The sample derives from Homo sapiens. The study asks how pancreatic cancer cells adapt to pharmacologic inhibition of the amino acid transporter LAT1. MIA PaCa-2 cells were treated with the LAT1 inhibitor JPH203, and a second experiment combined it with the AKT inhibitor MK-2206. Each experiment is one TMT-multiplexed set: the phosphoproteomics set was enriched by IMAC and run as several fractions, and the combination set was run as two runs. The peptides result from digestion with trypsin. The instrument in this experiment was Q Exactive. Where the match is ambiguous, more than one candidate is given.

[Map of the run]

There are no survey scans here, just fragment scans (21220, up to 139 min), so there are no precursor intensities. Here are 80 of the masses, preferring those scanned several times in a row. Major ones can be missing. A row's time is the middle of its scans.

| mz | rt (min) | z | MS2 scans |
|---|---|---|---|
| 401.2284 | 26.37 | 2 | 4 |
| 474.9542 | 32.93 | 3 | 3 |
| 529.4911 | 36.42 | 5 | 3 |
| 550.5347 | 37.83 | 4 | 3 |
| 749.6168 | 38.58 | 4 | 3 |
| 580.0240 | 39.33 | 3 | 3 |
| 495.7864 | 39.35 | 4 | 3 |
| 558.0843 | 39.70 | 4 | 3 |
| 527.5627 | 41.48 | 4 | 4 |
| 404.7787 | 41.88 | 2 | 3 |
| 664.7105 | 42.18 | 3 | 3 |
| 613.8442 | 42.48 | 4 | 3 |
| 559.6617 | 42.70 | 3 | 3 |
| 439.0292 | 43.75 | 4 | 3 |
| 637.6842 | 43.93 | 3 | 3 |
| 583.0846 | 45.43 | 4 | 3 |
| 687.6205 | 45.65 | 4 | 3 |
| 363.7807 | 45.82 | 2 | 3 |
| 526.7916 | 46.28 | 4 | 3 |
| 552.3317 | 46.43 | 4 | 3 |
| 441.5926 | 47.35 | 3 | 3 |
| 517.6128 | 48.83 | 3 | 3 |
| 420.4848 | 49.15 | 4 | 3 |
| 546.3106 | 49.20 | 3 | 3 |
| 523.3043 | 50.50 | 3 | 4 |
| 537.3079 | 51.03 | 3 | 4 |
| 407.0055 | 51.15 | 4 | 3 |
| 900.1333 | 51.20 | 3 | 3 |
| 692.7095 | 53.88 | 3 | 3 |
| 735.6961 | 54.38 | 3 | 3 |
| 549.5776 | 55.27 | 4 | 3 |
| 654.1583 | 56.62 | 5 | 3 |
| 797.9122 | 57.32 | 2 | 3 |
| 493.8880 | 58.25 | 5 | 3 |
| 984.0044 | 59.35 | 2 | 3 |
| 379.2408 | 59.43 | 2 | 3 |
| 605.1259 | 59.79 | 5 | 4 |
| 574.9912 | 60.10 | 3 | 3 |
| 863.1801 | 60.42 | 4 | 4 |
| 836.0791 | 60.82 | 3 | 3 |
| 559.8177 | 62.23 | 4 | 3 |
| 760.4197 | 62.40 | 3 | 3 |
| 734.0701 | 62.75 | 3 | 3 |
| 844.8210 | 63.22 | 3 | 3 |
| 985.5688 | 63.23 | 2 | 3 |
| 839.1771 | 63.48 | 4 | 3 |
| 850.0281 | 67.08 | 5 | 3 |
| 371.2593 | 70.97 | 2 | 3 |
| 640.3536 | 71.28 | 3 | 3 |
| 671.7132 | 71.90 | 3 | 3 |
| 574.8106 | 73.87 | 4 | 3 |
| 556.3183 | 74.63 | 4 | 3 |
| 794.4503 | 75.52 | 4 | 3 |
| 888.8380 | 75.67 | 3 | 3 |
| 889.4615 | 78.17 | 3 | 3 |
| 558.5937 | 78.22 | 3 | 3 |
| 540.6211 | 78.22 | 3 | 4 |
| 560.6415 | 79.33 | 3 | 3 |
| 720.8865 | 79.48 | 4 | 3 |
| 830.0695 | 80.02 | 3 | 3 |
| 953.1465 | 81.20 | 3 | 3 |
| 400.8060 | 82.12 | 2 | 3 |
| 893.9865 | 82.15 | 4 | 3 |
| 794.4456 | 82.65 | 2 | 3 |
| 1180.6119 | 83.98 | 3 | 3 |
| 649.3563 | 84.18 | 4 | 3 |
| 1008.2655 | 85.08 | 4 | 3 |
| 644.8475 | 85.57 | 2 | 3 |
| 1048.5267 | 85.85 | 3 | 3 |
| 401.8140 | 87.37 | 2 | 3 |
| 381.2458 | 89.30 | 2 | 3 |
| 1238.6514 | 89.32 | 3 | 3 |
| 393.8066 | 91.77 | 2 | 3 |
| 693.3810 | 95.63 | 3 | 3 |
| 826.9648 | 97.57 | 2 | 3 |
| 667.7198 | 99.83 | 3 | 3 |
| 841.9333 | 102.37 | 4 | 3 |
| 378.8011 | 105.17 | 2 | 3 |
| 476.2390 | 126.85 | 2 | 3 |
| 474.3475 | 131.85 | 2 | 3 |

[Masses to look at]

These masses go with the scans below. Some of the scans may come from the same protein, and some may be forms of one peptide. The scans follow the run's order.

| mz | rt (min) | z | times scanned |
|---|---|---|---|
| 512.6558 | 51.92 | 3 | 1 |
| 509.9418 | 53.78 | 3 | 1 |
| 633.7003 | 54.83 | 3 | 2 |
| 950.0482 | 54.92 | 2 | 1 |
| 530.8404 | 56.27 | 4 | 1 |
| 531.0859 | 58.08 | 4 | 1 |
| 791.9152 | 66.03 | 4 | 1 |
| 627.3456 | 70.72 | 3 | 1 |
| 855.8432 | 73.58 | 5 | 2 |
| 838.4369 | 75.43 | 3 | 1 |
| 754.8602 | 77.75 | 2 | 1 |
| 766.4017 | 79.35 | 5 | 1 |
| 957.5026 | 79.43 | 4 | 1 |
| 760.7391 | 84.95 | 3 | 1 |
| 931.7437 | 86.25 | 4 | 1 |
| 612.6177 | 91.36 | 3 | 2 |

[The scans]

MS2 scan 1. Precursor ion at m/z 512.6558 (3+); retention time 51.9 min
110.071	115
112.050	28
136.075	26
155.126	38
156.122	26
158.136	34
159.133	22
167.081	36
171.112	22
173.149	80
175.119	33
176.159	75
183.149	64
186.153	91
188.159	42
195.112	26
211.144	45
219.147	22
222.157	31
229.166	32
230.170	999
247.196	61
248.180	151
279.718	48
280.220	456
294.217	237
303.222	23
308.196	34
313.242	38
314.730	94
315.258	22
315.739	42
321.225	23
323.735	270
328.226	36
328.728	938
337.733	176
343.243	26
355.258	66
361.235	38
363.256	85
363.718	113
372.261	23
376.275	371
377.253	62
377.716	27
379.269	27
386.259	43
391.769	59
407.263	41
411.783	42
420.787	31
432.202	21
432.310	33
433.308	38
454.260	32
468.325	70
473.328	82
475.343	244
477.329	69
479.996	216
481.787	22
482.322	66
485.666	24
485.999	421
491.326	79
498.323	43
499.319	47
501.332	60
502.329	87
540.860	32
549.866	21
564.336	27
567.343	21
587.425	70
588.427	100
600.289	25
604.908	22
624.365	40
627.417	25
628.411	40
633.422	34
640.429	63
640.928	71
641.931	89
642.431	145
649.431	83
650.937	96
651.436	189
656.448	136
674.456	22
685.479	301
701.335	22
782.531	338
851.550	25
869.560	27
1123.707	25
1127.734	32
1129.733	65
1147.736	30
Ion assignments: y1 (376.28), y2 (475.34), y3 (588.43), y4 (685.48), y4^2+ (343.24), y4^3+ (229.17), y5 (782.53), y5^2+ (391.77), b1 (587.43), b1^2+ (294.22), b2^2+ (377.72), y6-H3PO4 (851.55), b2-H3PO4 (656.45), b2-H3PO4^2+ (328.73), b3-H3PO4^2+ (377.25), b5-H3PO4^2+ (482.32), parent-H3PO4^3+ (480.00), internal PPL (308.20), internal PPLV (407.26), cleaved tag (230.17)
Shortlist: {"(tmt)-K(tmt)S(ph)PPLVK(tmt)": "99%"}
From: C-myc promoter-binding protein (DENND4A, Q7Z401)

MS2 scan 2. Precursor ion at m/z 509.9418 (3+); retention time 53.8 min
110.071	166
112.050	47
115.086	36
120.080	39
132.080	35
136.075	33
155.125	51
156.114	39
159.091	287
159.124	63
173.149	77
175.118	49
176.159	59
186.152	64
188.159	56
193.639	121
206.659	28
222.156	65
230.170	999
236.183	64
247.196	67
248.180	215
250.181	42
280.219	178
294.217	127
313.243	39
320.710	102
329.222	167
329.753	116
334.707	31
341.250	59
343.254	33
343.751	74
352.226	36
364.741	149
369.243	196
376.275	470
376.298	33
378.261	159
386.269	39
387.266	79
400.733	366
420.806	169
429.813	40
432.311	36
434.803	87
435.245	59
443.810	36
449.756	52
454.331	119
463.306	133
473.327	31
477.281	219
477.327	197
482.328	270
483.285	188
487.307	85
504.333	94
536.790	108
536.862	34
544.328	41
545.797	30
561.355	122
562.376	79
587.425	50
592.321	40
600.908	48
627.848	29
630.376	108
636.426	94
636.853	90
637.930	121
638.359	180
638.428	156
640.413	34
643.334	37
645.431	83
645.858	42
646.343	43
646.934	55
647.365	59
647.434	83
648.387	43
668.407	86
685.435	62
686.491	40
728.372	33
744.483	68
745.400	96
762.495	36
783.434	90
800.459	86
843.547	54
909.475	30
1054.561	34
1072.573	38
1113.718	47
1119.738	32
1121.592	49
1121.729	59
Ion assignments: y1 (376.28), y2 (504.33), y3 (561.36), b1 (386.27), b1^2+ (193.64), b2^2+ (250.18), b3 (685.44), b4 (800.46), b4^2+ (400.73), y2-NH3 (487.31), y3-NH3 (544.33), y4-H3PO4 (630.38), y5-H3PO4 (745.40), b2-NH3 (482.33), b3-NH3 (668.41), b3-NH3^2+ (334.71), b4-NH3 (783.43), b5-H3PO4^2+ (435.25), b7-H3PO4 (1054.56), parent-H3PO4^3+ (477.28), imm W (159.09), cleaved tag (230.17)
Shortlist: {"(tmt)-RLWDS(ph)GQK(tmt)": "99%"}
From: Nucleus accumbens-associated protein 1 (NACC1, Q96RE7)

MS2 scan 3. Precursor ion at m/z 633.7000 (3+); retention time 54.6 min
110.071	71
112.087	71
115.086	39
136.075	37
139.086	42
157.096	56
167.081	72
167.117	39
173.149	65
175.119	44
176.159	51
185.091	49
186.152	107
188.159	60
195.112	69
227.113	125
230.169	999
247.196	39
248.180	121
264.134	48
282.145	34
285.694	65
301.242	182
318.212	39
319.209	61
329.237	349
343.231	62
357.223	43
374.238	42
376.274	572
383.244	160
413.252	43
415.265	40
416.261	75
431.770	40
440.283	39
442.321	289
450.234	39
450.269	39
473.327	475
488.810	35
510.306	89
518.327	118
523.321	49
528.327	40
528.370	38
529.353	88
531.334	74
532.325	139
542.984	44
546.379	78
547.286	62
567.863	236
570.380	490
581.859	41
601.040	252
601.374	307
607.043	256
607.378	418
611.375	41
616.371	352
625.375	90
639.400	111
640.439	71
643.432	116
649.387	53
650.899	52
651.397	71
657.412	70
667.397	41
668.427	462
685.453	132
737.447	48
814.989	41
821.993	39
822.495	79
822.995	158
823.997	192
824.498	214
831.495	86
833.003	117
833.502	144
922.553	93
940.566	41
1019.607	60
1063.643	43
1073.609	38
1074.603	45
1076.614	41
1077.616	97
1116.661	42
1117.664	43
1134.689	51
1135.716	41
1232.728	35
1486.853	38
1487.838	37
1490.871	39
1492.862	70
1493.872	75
Ion assignments: y1 (376.27), y2 (473.33), y3 (570.38), y3^2+ (285.69), b1 (329.24), b2 (442.32), b3 (529.35), b4 (685.45), b4^2+ (343.23), b6^2+ (440.28), b7^2+ (488.81), b8 (1063.64), b8^2+ (532.33), b9^2+ (581.86), y4-H3PO4 (639.40), y6-H3PO4^2+ (413.25), y7-H3PO4 (922.55), y8-H3PO4 (1019.61), y8-H3PO4^2+ (510.31), y9-H3PO4 (1116.66), b4-NH3 (668.43), b5-NH3^2+ (383.24), b6-NH3^2+ (431.77), b8-H2O^2+ (523.32), b10-H3PO4^2+ (616.37), a1 (301.24), parent-H3PO4^3+ (601.04), internal PS-CO (157.10), internal PS-H2O (167.08), internal PP-CO (167.12), internal PS (185.09), internal PP (195.11), internal PPS-H2O (264.13), internal PPS (282.15), internal ISR (357.22), imm R-NH3 (112.09), cleaved tag (230.17), parent-H3PO4^3+ isotope (601.37), y9-H3PO4 isotope (1117.66)
Shortlist: {"(tmt)-VISRPPPSVS(ph)PPK(tmt)": "98%"}
From: Lysine-specific demethylase 2B (KDM2B, Q8NHM5)

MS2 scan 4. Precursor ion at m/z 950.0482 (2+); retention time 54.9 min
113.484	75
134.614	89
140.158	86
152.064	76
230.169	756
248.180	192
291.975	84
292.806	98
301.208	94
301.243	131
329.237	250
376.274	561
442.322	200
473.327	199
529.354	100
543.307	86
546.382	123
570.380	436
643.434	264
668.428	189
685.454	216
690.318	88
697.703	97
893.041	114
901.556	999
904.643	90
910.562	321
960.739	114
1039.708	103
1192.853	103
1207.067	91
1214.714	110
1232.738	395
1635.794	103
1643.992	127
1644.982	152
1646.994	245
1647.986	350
The same neutral mass as scan 3, at another charge and at about the same time. Shared peaks include that scan's b1, b2, b3, b4, y1, y2 and y3.
Ion assignments: y1 (376.27), y2 (473.33), y3 (570.38), b1 (329.24), b2 (442.32), b3 (529.35), b4 (685.45), b4-NH3 (668.43), a1 (301.24), cleaved tag (230.17)
Shortlist: {"(tmt)-VISRPPPSVS(ph)PPK(tmt)": "70%", "(tmt)-VISRPPPS(ph)VSPPK(tmt)": "25%"}
The fragments leave the site open.
From: Lysine-specific demethylase 2B (KDM2B, Q8NHM5)

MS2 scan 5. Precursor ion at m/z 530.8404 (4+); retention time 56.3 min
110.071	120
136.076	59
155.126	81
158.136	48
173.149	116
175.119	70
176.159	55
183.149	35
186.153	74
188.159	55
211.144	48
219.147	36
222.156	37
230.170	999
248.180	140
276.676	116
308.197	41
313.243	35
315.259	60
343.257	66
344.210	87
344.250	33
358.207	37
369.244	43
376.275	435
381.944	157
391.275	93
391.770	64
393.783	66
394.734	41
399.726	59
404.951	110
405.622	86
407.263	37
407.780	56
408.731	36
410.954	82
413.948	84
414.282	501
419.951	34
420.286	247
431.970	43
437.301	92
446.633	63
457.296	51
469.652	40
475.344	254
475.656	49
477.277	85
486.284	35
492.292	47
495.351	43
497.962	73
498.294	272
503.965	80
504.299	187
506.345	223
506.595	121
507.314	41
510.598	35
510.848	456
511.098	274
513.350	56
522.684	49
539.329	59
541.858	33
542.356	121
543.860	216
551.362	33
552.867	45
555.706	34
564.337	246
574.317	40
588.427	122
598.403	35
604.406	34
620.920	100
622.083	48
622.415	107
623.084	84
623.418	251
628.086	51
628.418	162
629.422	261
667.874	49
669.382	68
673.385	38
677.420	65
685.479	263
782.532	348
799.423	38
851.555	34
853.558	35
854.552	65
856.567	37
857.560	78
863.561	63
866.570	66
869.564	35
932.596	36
Relative to scan 1, this peptide measures about 584.39 Da heavier. The peaks in common include scan 1's y1, y2, y3, y4, y5 and y5^2+.
Ion assignments: y1 (376.28), y2 (475.34), y3 (588.43), y4 (685.48), y5 (782.53), y5^2+ (391.77), b1 (343.26), b2 (457.30), b3^2+ (407.78), b4^3+ (391.28), y6-H3PO4 (851.56), b5-H3PO4^2+ (620.92), a1 (315.26), parent-H3PO4^4+ (506.35), internal PPL (308.20), internal PPLV (407.26), cleaved tag (230.17), parent-H3PO4^4+ isotope (506.60)
Shortlist: {"(tmt)-LNK(tmt)K(tmt)S(ph)PPLVK(tmt)": "99%"}
From: C-myc promoter-binding protein (DENND4A, Q7Z401)

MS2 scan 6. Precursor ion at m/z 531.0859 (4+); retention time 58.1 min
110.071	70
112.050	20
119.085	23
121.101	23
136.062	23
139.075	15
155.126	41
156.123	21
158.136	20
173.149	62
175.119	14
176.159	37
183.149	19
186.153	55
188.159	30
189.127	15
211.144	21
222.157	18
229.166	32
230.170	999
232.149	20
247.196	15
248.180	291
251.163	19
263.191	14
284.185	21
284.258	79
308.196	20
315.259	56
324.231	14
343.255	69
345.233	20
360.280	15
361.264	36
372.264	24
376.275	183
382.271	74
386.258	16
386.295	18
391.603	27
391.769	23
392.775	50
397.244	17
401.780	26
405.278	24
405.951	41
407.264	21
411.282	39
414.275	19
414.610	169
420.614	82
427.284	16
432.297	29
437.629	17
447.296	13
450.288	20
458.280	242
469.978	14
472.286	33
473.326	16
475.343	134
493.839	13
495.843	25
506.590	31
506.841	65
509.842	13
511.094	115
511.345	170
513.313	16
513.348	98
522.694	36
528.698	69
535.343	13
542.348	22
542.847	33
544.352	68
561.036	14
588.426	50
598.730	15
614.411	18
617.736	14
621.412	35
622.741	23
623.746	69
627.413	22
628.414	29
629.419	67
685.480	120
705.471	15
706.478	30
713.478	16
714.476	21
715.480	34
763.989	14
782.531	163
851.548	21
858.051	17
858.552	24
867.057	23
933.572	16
Against scan 5, this peptide measures about 0.98 Da heavier. The peaks in common include scan 5's b1, y1, y2, y3, y4, y5 and y5^2+. Moved by the same mass, divided by the ion's charge: that scan's b2 to 458.28, b4^3+ to 391.60.
Ion assignments: y1 (376.28), y2 (475.34), y3 (588.43), y4 (685.48), y5 (782.53), y5^2+ (391.77), b1 (343.26), b2 (458.28), b4^3+ (391.60), y6-H3PO4 (851.55), b5-H3PO4^2+ (621.41), a1 (315.26), parent-H3PO4^4+ (506.59), internal PPL (308.20), internal PPLV (407.26), cleaved tag (230.17), parent-H3PO4^4+ isotope (506.84)
Shortlist: {"(tmt)-LN(deam)K(tmt)K(tmt)S(ph)PPLVK(tmt)": "90%"}
From: C-myc promoter-binding protein (DENND4A, Q7Z401)

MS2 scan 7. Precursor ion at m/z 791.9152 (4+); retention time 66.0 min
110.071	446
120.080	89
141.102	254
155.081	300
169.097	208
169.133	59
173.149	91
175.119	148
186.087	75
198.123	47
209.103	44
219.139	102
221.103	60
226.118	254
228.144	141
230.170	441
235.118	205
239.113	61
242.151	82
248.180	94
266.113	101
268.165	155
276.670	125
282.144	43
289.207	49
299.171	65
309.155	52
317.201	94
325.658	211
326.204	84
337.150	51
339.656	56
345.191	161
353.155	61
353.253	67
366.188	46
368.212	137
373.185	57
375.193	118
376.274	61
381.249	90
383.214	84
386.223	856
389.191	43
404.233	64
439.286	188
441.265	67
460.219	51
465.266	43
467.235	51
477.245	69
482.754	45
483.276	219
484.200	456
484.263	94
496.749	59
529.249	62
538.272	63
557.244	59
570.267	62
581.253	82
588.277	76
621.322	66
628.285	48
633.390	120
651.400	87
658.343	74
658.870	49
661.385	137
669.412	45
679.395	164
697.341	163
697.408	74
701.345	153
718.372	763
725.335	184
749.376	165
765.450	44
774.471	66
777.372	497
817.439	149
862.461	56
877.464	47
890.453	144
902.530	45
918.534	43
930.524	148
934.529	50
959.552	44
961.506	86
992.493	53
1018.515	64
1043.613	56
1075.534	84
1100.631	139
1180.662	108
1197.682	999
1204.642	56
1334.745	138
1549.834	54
Ion assignments: y1 (175.12), y3 (383.21), y4 (484.26), y5 (621.32), y6 (718.37), y7 (817.44), y8 (930.52), y9 (1043.61), y10 (1100.63), y11 (1197.68), y12 (1334.75), y14 (1549.83), y16^2+ (877.46), y18^2+ (961.51), b1 (317.20), b2 (484.20), b3 (581.25), b5 (777.37), b6 (890.45), b7 (1018.52), b8 (1075.53), y2-H2O (228.14), y3-NH3 (366.19), y4-NH3 (467.24), y6-NH3 (701.35), y11-NH3 (1180.66), y12-H2O^2+ (658.87), b2-H3PO4 (386.22), b3-H3PO4 (483.28), b5-H3PO4 (679.40), a1 (289.21), a5 (749.38), a6 (862.46), internal PA-CO (141.10), internal GP (155.08), internal PA (169.10), internal QG (186.09), internal HA (209.10), internal HT-H2O (221.10), internal GPA (226.12), internal HP (235.12), internal HT (239.11), internal LQ (242.15), internal PGL (268.17), internal LQG (299.17), internal SQH (353.16), internal PAGF (373.19), internal PGLL (381.25), internal PAGFS (460.22), internal PAGFSQ (588.28), imm H (110.07), imm F (120.08), cleaved tag (230.17)
Shortlist: {"(tmt)-SS(ph)PPVLQGPAPAGFSQHPGLLVPHTHAR": "98%"}
From: Protein transport protein Sec16A (SEC16A, O15027)

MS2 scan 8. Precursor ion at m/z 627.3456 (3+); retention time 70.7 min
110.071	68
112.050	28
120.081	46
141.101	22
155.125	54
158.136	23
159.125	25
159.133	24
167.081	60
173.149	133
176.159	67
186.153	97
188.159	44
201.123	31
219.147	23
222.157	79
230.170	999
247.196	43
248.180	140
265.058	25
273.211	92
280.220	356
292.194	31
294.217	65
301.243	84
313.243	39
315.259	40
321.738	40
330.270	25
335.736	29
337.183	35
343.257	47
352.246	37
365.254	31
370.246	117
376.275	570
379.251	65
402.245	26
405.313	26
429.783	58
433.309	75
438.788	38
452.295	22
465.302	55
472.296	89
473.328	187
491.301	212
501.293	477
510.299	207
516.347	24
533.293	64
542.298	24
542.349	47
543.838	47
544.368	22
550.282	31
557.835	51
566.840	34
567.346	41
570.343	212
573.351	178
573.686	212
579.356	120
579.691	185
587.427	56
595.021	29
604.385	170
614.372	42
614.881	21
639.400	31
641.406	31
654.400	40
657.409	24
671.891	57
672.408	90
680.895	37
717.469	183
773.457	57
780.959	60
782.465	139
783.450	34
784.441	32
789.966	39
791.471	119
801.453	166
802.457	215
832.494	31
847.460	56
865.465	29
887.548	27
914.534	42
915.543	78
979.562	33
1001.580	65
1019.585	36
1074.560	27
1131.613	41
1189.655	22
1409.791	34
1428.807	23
Ion assignments: y1 (376.28), y2 (491.30), y3 (604.39), y4 (717.47), y5 (832.49), y6 (979.56), b1 (587.43), b1^2+ (294.22), b3-H3PO4^2+ (402.25), b5-H3PO4^2+ (533.29), imm F (120.08), cleaved tag (230.17)
Shortlist: {"(tmt)-K(tmt)M(ox)S(ph)FDIIDK(tmt)": "99%"}
From: SURP and G-patch domain-containing protein 2 (SUGP2, Q8IX01)

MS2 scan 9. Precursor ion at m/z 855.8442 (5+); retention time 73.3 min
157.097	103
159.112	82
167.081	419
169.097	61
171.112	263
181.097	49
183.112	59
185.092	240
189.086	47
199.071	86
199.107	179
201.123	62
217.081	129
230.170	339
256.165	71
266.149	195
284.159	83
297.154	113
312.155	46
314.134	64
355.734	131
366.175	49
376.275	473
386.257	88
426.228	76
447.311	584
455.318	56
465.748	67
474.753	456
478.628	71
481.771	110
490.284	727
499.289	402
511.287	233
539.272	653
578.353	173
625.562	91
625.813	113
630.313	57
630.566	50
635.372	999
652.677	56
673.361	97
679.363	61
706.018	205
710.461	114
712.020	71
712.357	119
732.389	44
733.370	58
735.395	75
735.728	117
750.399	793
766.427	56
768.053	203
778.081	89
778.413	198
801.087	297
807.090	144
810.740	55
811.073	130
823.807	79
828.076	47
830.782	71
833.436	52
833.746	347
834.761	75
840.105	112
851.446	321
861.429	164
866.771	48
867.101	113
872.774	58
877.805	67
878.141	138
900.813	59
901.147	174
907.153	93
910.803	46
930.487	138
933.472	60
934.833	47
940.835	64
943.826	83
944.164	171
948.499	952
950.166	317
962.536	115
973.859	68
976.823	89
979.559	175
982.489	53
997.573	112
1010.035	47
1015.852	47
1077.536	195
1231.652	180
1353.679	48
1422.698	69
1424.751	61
Ion assignments: none made
Shortlist: unidentified

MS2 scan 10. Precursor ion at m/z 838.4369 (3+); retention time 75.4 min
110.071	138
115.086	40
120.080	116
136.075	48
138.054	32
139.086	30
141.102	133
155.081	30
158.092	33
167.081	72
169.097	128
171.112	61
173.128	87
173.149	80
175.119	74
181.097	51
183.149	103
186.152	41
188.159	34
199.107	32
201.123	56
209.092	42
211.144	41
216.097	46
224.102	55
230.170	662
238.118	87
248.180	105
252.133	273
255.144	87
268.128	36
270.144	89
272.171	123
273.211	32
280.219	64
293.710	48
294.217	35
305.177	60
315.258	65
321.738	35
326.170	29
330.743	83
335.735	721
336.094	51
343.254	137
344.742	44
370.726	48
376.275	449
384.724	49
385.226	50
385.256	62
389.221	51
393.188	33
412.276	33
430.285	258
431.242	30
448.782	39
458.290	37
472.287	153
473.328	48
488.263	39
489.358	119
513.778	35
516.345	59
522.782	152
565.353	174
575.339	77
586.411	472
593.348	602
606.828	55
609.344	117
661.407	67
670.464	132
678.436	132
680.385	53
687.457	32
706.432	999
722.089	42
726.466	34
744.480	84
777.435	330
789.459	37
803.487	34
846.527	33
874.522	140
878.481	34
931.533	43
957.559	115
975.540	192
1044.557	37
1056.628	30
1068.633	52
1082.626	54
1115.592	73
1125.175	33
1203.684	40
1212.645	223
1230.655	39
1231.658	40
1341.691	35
Ion assignments: y1 (175.12), y2 (272.17), y3 (385.26), y4 (472.29), y5 (609.34), y5^2+ (305.18), y6 (680.39), y7 (777.44), y7^2+ (389.22), y8 (878.48), y9 (975.54), b1 (343.25), b2 (430.29), b3 (593.35), b4 (706.43), b5 (803.49), b6 (874.52), b9 (1203.68), y1-NH3 (158.09), y2-NH3 (255.14), y10-H3PO4 (1044.56), y10-H3PO4^2+ (522.78), y11-H3PO4 (1115.59), y12-H3PO4 (1212.65), y12-H3PO4^2+ (606.83), y13-H3PO4 (1341.69), b2-H2O (412.28), b3-H2O (575.34), b7-H2O (957.56), b8-H2O (1056.63), a1 (315.26), a3 (565.35), a4 (678.44), a6 (846.53), internal PA-CO (141.10), internal PA (169.10), internal PT-CO (171.11), internal TV-CO (173.13), internal PT-H2O (181.10), internal LP-CO (183.15), internal PT (199.11), internal TV (201.12), internal LP (211.14), internal PAT-H2O (252.13), internal PAT (270.14), internal VEP (326.17), internal PAS(ph) (336.09), internal PAHS (393.19), imm H (110.07), imm Y (136.08), cleaved tag (230.17)
Shortlist: {"(tmt)-LSYLPATVEPAS(ph)PTPAHSLPR": "99%"}
From: Sphingosine kinase 2 (SPHK2, Q9NRA0)

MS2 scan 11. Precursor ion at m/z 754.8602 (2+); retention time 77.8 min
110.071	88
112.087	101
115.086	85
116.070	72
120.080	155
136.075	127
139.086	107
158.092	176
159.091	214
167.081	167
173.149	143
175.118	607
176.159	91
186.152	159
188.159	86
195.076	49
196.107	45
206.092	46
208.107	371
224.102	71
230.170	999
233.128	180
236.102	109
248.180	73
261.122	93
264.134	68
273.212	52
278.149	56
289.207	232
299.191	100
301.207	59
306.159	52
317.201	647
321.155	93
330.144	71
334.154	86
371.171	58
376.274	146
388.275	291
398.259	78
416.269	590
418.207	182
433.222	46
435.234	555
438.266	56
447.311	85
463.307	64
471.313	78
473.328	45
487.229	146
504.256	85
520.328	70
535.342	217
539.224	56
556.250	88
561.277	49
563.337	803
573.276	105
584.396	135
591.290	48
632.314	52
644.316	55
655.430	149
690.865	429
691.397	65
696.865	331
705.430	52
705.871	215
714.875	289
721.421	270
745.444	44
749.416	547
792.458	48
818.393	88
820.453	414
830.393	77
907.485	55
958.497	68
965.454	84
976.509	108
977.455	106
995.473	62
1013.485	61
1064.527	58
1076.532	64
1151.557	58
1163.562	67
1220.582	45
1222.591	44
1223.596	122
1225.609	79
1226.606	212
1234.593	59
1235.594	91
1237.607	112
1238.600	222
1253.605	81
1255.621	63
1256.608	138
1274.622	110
Ion assignments: y1 (175.12), y3 (435.23), b1 (317.20), b2 (416.27), b3 (563.34), b4 (749.42), b5 (820.45), b6 (907.49), y1-NH3 (158.09), y2-NH3 (321.16), y3-NH3 (418.21), y4-H3PO4 (504.26), y5-H3PO4 (591.29), y8-H3PO4 (995.47), b2-H2O (398.26), b7-H3PO4 (976.51), a1 (289.21), a2 (388.28), a3 (535.34), a4 (721.42), a5 (792.46), parent-H3PO4^2+ (705.87), internal PY-CO (233.13), internal PY (261.12), internal FW-CO (306.16), internal FW (334.15), internal VFW (433.22), imm R-NH3 (112.09), imm F (120.08), imm Y (136.08), imm W (159.09), cleaved tag (230.17)
Shortlist: {"(tmt)-SVFWASS(ph)PYR": "99%"}
From: Protein transport protein Sec16A (SEC16A, O15027)

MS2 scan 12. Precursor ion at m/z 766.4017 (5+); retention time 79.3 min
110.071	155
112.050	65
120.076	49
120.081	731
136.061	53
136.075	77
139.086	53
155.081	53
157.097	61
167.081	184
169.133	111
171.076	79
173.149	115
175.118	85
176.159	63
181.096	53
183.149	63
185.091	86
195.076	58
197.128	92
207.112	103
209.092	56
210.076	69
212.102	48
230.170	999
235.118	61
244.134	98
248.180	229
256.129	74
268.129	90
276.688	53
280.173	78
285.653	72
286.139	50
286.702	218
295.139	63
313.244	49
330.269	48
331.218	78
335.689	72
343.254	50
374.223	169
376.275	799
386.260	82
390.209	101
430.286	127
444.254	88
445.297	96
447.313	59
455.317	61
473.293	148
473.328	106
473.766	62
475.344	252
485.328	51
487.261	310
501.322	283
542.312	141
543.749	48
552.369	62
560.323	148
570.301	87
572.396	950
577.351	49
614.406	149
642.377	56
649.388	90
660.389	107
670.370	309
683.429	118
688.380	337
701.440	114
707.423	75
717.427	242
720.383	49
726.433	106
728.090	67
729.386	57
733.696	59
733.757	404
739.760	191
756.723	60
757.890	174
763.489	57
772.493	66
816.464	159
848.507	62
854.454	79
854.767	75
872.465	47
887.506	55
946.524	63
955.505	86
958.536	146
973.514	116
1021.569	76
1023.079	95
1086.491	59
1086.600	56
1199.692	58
Ion assignments: y1 (376.28), y2 (475.34), y3 (572.40), y3^2+ (286.70), y4 (701.44), y5 (848.51), b2 (374.22), b3 (473.29), b4 (560.32), b5 (688.38), b7 (872.47), b8 (973.51), y4-H2O (683.43), b4-H2O (542.31), b5-H2O (670.37), b7-H2O (854.45), b8-H2O (955.51), a3 (445.30), a5 (660.39), internal PTG (256.13), internal PST-H2O (268.13), internal PST (286.14), internal PPK(tmt) (552.37), imm F (120.08), cleaved tag (230.17)
Shortlist: {"(tmt)-GSVSQPSTPS(ph)PPK(tmt)PTGIFQTSANSSFEPVK(tmt) picked at isotope +1": "50%", "(tmt)-GSVSQPSTPS(ph)PPK(tmt)PTGIFQTSAN(deam)SSFEPVK(tmt)": "15%"}
A deamidated peptide is hard to tell from a heavier isotope of the unmodified one.
From: Protein transport protein Sec16A (SEC16A, O15027), if the peptide is right

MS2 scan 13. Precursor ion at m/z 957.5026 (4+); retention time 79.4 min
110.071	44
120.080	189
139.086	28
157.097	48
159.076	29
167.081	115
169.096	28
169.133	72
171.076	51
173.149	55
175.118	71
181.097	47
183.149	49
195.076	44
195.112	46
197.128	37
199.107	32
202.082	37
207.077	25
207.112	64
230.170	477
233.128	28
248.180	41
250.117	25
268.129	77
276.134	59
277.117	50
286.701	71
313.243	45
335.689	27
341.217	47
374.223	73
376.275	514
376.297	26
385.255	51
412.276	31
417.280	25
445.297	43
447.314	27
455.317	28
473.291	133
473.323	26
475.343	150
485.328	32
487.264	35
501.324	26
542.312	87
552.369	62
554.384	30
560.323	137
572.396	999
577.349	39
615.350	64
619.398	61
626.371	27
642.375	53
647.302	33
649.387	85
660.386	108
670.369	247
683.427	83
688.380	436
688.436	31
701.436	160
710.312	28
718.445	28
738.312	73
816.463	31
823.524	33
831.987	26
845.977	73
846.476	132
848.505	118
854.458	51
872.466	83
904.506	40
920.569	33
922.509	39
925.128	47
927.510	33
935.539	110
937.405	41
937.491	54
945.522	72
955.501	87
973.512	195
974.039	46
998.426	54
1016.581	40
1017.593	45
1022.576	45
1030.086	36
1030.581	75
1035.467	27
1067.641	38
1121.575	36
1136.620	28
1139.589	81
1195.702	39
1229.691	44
Ion assignments: y1 (376.28), y2 (475.34), y3 (572.40), y3^2+ (286.70), y4 (701.44), y5 (848.51), y6 (935.54), y7 (1022.58), y8 (1136.62), b2 (374.22), b3 (473.29), b4 (560.32), b5 (688.38), b7 (872.47), b8 (973.51), y3-H2O (554.38), y4-H2O (683.43), b4-H2O (542.31), b5-H2O (670.37), b7-H2O (854.46), b8-H2O (955.50), b10-H3PO4 (1139.59), b13-H3PO4^2+ (845.98), b17-H3PO4^2+ (1030.09), a3 (445.30), a5 (660.39), a8 (945.52), internal TG (159.08), internal PV-CO (169.13), internal TP-H2O (181.10), internal PP (195.11), internal PV (197.13), internal TP (199.11), internal NS (202.08), internal FQ (276.13), internal FE (277.12), internal PK(tmt) (455.32), internal PPK(tmt) (552.37), internal PK(tmt)PTGI (823.52), imm F (120.08), cleaved tag (230.17), b13-H3PO4^2+ isotope (846.48), b17-H3PO4^2+ isotope (1030.58)
Shortlist: {"(tmt)-GSVSQPSTPS(ph)PPK(tmt)PTGIFQTSANSSFEPVK(tmt)": "95%"}
From: Protein transport protein Sec16A (SEC16A, O15027)

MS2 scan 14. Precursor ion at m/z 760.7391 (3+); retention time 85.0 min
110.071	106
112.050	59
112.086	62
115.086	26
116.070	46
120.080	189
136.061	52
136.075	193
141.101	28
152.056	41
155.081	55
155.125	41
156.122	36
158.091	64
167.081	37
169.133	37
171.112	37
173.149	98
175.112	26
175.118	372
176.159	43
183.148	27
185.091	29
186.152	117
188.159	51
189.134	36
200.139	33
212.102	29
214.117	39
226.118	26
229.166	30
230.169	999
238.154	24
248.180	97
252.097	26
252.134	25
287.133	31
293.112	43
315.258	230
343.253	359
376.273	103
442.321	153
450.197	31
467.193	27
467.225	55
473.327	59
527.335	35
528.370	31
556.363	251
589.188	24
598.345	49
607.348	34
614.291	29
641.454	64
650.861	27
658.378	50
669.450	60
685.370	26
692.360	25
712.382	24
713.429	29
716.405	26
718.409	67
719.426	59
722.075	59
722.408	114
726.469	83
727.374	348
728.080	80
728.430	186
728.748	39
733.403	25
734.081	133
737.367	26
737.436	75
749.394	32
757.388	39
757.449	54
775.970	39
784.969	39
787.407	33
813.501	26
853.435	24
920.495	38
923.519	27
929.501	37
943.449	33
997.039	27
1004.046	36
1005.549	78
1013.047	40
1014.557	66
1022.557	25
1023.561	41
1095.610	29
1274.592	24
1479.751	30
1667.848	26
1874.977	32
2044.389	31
Ion assignments: y1 (175.12), y3 (467.23), y4 (614.29), y5 (727.37), y7 (943.45), y8^2+ (650.86), b1 (343.25), b2 (442.32), b3 (556.36), b4 (669.45), b5 (726.47), b6 (813.50), y1-NH3 (158.09), y2-NH3 (287.13), y3-NH3 (450.20), y9-H3PO4^2+ (685.37), y11-H3PO4^2+ (757.39), y14-H3PO4^2+ (920.50), b10-H3PO4^2+ (728.43), b11-H3PO4^2+ (784.97), a1 (315.26), a3 (528.37), a4 (641.45), parent-H3PO4^3+ (728.08), internal LG (171.11), internal VN (214.12), internal YE (293.11), imm R-NH3 (112.09), imm F (120.08), imm Y (136.08), cleaved tag (230.17)
Shortlist: {"(tmt)-IVNLGSS(ph)K(tmt)TDLFYER": "98%"}
From: PHD finger-like domain-containing protein 5A (PHF5A, Q7RTV0)

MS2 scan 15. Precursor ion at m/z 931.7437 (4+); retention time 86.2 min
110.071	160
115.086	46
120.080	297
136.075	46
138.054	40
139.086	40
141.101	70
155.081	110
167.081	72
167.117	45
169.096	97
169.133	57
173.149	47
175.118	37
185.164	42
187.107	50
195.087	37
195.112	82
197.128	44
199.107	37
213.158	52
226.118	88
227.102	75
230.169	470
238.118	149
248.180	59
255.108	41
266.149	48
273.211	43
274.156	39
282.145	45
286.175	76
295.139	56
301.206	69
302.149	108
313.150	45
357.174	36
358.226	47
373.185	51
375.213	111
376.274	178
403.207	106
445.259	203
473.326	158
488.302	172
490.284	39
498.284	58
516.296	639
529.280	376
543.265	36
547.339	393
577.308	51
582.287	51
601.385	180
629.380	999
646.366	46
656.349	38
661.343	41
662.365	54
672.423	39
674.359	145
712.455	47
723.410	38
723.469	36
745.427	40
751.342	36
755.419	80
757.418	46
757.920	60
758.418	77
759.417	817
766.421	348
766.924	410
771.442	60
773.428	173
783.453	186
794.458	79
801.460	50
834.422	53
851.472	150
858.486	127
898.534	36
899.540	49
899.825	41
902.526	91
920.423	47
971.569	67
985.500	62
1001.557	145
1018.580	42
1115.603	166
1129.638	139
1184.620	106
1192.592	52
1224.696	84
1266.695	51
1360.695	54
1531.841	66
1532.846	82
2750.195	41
Ion assignments: y1 (376.27), y3 (547.34), y4 (662.37), y5 (759.42), y6 (858.49), y7 (971.57), y9 (1129.64), y10 (1266.70), y13 (1531.84), y13^2+ (766.42), b1 (301.21), b2 (358.23), b3 (445.26), b4 (516.30), b5 (629.38), b7 (783.45), b9 (1001.56), b10 (1115.60), y13-H2O^2+ (757.42), b4-H2O (498.28), b11-H3PO4 (1184.62), a1 (273.21), a4 (488.30), a5 (601.39), internal PA-CO (141.10), internal PG (155.08), internal PP-CO (167.12), internal PA (169.10), internal VP-CO (169.13), internal VL-CO (185.16), internal SV (187.11), internal HG (195.09), internal PP (195.11), internal VP (197.13), internal VL (213.16), internal PAG (226.12), internal PPA (266.15), internal SVV (286.18), internal PGF (302.15), internal PAGS (313.15), internal PGFA (373.19), internal PPAH (403.21), internal PAHGTL (577.31), imm H (110.07), imm F (120.08), cleaved tag (230.17), y13-H2O^2+ isotope (757.92), y13-H2O^2+ 2nd isotope (758.42), y13^2+ isotope (766.92), y13 isotope (1532.85)
Shortlist: {"(tmt)-AGSALPGFANS(ph)PAGSTSVVLVPPAHGTLVPDGNK(tmt)": "75%", "(tmt)-AGSALPGFANSPAGS(ph)TSVVLVPPAHGTLVPDGNK(tmt)": "10%", "(tmt)-AGSALPGFANSPAGSTS(ph)VVLVPPAHGTLVPDGNK(tmt)": "10%", "(tmt)-AGSALPGFANSPAGST(ph)SVVLVPPAHGTLVPDGNK(tmt)": "5%"}
The fragments leave the site open.
From: Protein transport protein Sec16A (SEC16A, O15027)

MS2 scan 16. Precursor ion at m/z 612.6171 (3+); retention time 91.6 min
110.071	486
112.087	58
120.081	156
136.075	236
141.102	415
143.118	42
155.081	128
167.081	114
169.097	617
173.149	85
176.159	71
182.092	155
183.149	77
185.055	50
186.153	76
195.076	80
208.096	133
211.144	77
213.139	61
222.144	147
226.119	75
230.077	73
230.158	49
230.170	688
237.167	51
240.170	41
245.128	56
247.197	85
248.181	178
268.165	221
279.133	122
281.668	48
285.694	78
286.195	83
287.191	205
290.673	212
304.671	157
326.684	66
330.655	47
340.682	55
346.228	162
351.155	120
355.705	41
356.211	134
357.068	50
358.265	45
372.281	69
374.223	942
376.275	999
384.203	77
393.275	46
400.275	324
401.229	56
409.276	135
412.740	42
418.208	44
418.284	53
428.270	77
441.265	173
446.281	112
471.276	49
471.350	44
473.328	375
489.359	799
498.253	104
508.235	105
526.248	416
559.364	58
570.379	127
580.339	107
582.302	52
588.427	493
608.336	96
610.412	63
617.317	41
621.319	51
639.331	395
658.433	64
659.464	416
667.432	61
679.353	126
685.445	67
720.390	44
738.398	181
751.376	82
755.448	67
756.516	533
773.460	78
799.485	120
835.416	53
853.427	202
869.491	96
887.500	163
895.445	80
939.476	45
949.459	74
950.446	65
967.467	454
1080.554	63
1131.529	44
Ion assignments: y1 (376.28), y2 (473.33), y2^2+ (237.17), y3 (570.38), y3^2+ (285.69), y4 (667.43), b1 (287.19), y1-H2O (358.27), imm Y (136.08), cleaved tag (230.17)
Shortlist: {"(tmt)-GY(ph)GGS(ph)VDSGPPPK(tmt)": "50%", "(tmt)-GYGGS(ph)VDS(ph)GPPPK(tmt)": "30%", "(tmt)-GY(ph)GGSVDS(ph)GPPPK(tmt)": "10%"}
The fragments leave the site open.
From: Disintegrin and metalloproteinase domain-containing protein 29 (ADAM29, Q9UKF5)

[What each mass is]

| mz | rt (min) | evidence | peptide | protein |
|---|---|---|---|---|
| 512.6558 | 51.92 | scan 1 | (tmt)-K(tmt)S(ph)PPLVK(tmt) | DENND4A |
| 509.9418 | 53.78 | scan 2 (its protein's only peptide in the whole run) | (tmt)-RLWDS(ph)GQK(tmt) | NACC1 (rests on one peptide) |
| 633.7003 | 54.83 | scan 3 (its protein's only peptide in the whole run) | (tmt)-VISRPPPSVS(ph)PPK(tmt) | KDM2B (rests on one peptide) |
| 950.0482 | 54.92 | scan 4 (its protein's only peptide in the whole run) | (tmt)-VISRPPPSVS(ph)PPK(tmt) (site uncertain) | KDM2B (rests on one peptide) |
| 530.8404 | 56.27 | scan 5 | (tmt)-LNK(tmt)K(tmt)S(ph)PPLVK(tmt) | DENND4A |
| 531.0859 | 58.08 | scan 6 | (tmt)-LN(deam)K(tmt)K(tmt)S(ph)PPLVK(tmt) | DENND4A |
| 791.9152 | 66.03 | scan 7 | (tmt)-SS(ph)PPVLQGPAPAGFSQHPGLLVPHTHAR | SEC16A |
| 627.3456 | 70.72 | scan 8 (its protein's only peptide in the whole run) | (tmt)-K(tmt)M(ox)S(ph)FDIIDK(tmt) | SUGP2 (rests on one peptide) |
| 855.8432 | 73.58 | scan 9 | unassigned | - |
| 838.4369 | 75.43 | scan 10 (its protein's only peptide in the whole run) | (tmt)-LSYLPATVEPAS(ph)PTPAHSLPR | SPHK2 (rests on one peptide) |
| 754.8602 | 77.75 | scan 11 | (tmt)-SVFWASS(ph)PYR | SEC16A |
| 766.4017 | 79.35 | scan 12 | (tmt)-GSVSQPSTPS(ph)PPK(tmt)PTGIFQTSANSSFEPVK(tmt) picked at isotope +1 (uncertain) | SEC16A, if the peptide is right |
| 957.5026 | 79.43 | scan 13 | (tmt)-GSVSQPSTPS(ph)PPK(tmt)PTGIFQTSANSSFEPVK(tmt) | SEC16A |
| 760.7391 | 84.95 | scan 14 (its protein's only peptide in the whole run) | (tmt)-IVNLGSS(ph)K(tmt)TDLFYER | PHF5A (rests on one peptide) |
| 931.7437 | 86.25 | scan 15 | (tmt)-AGSALPGFANS(ph)PAGSTSVVLVPPAHGTLVPDGNK(tmt) (site uncertain) | SEC16A |
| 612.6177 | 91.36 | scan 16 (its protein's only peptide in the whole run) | (tmt)-GY(ph)GGS(ph)VDSGPPPK(tmt) (site uncertain) | ADAM29 (rests on one peptide) |

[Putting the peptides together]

- Scans 1, 5 and 6: 2 peptides of C-myc promoter-binding protein (DENND4A, Q7Z401). These scans cover residues 1236-1245 of its 1863 residues.
- Scans 7, 11, 13 and 15: 4 peptides of Protein transport protein Sec16A (SEC16A, O15027). These scans cover residues 23-32, 73-100, 586-615 and 947-980 of its 2357 residues. Scan 12 may belong here too.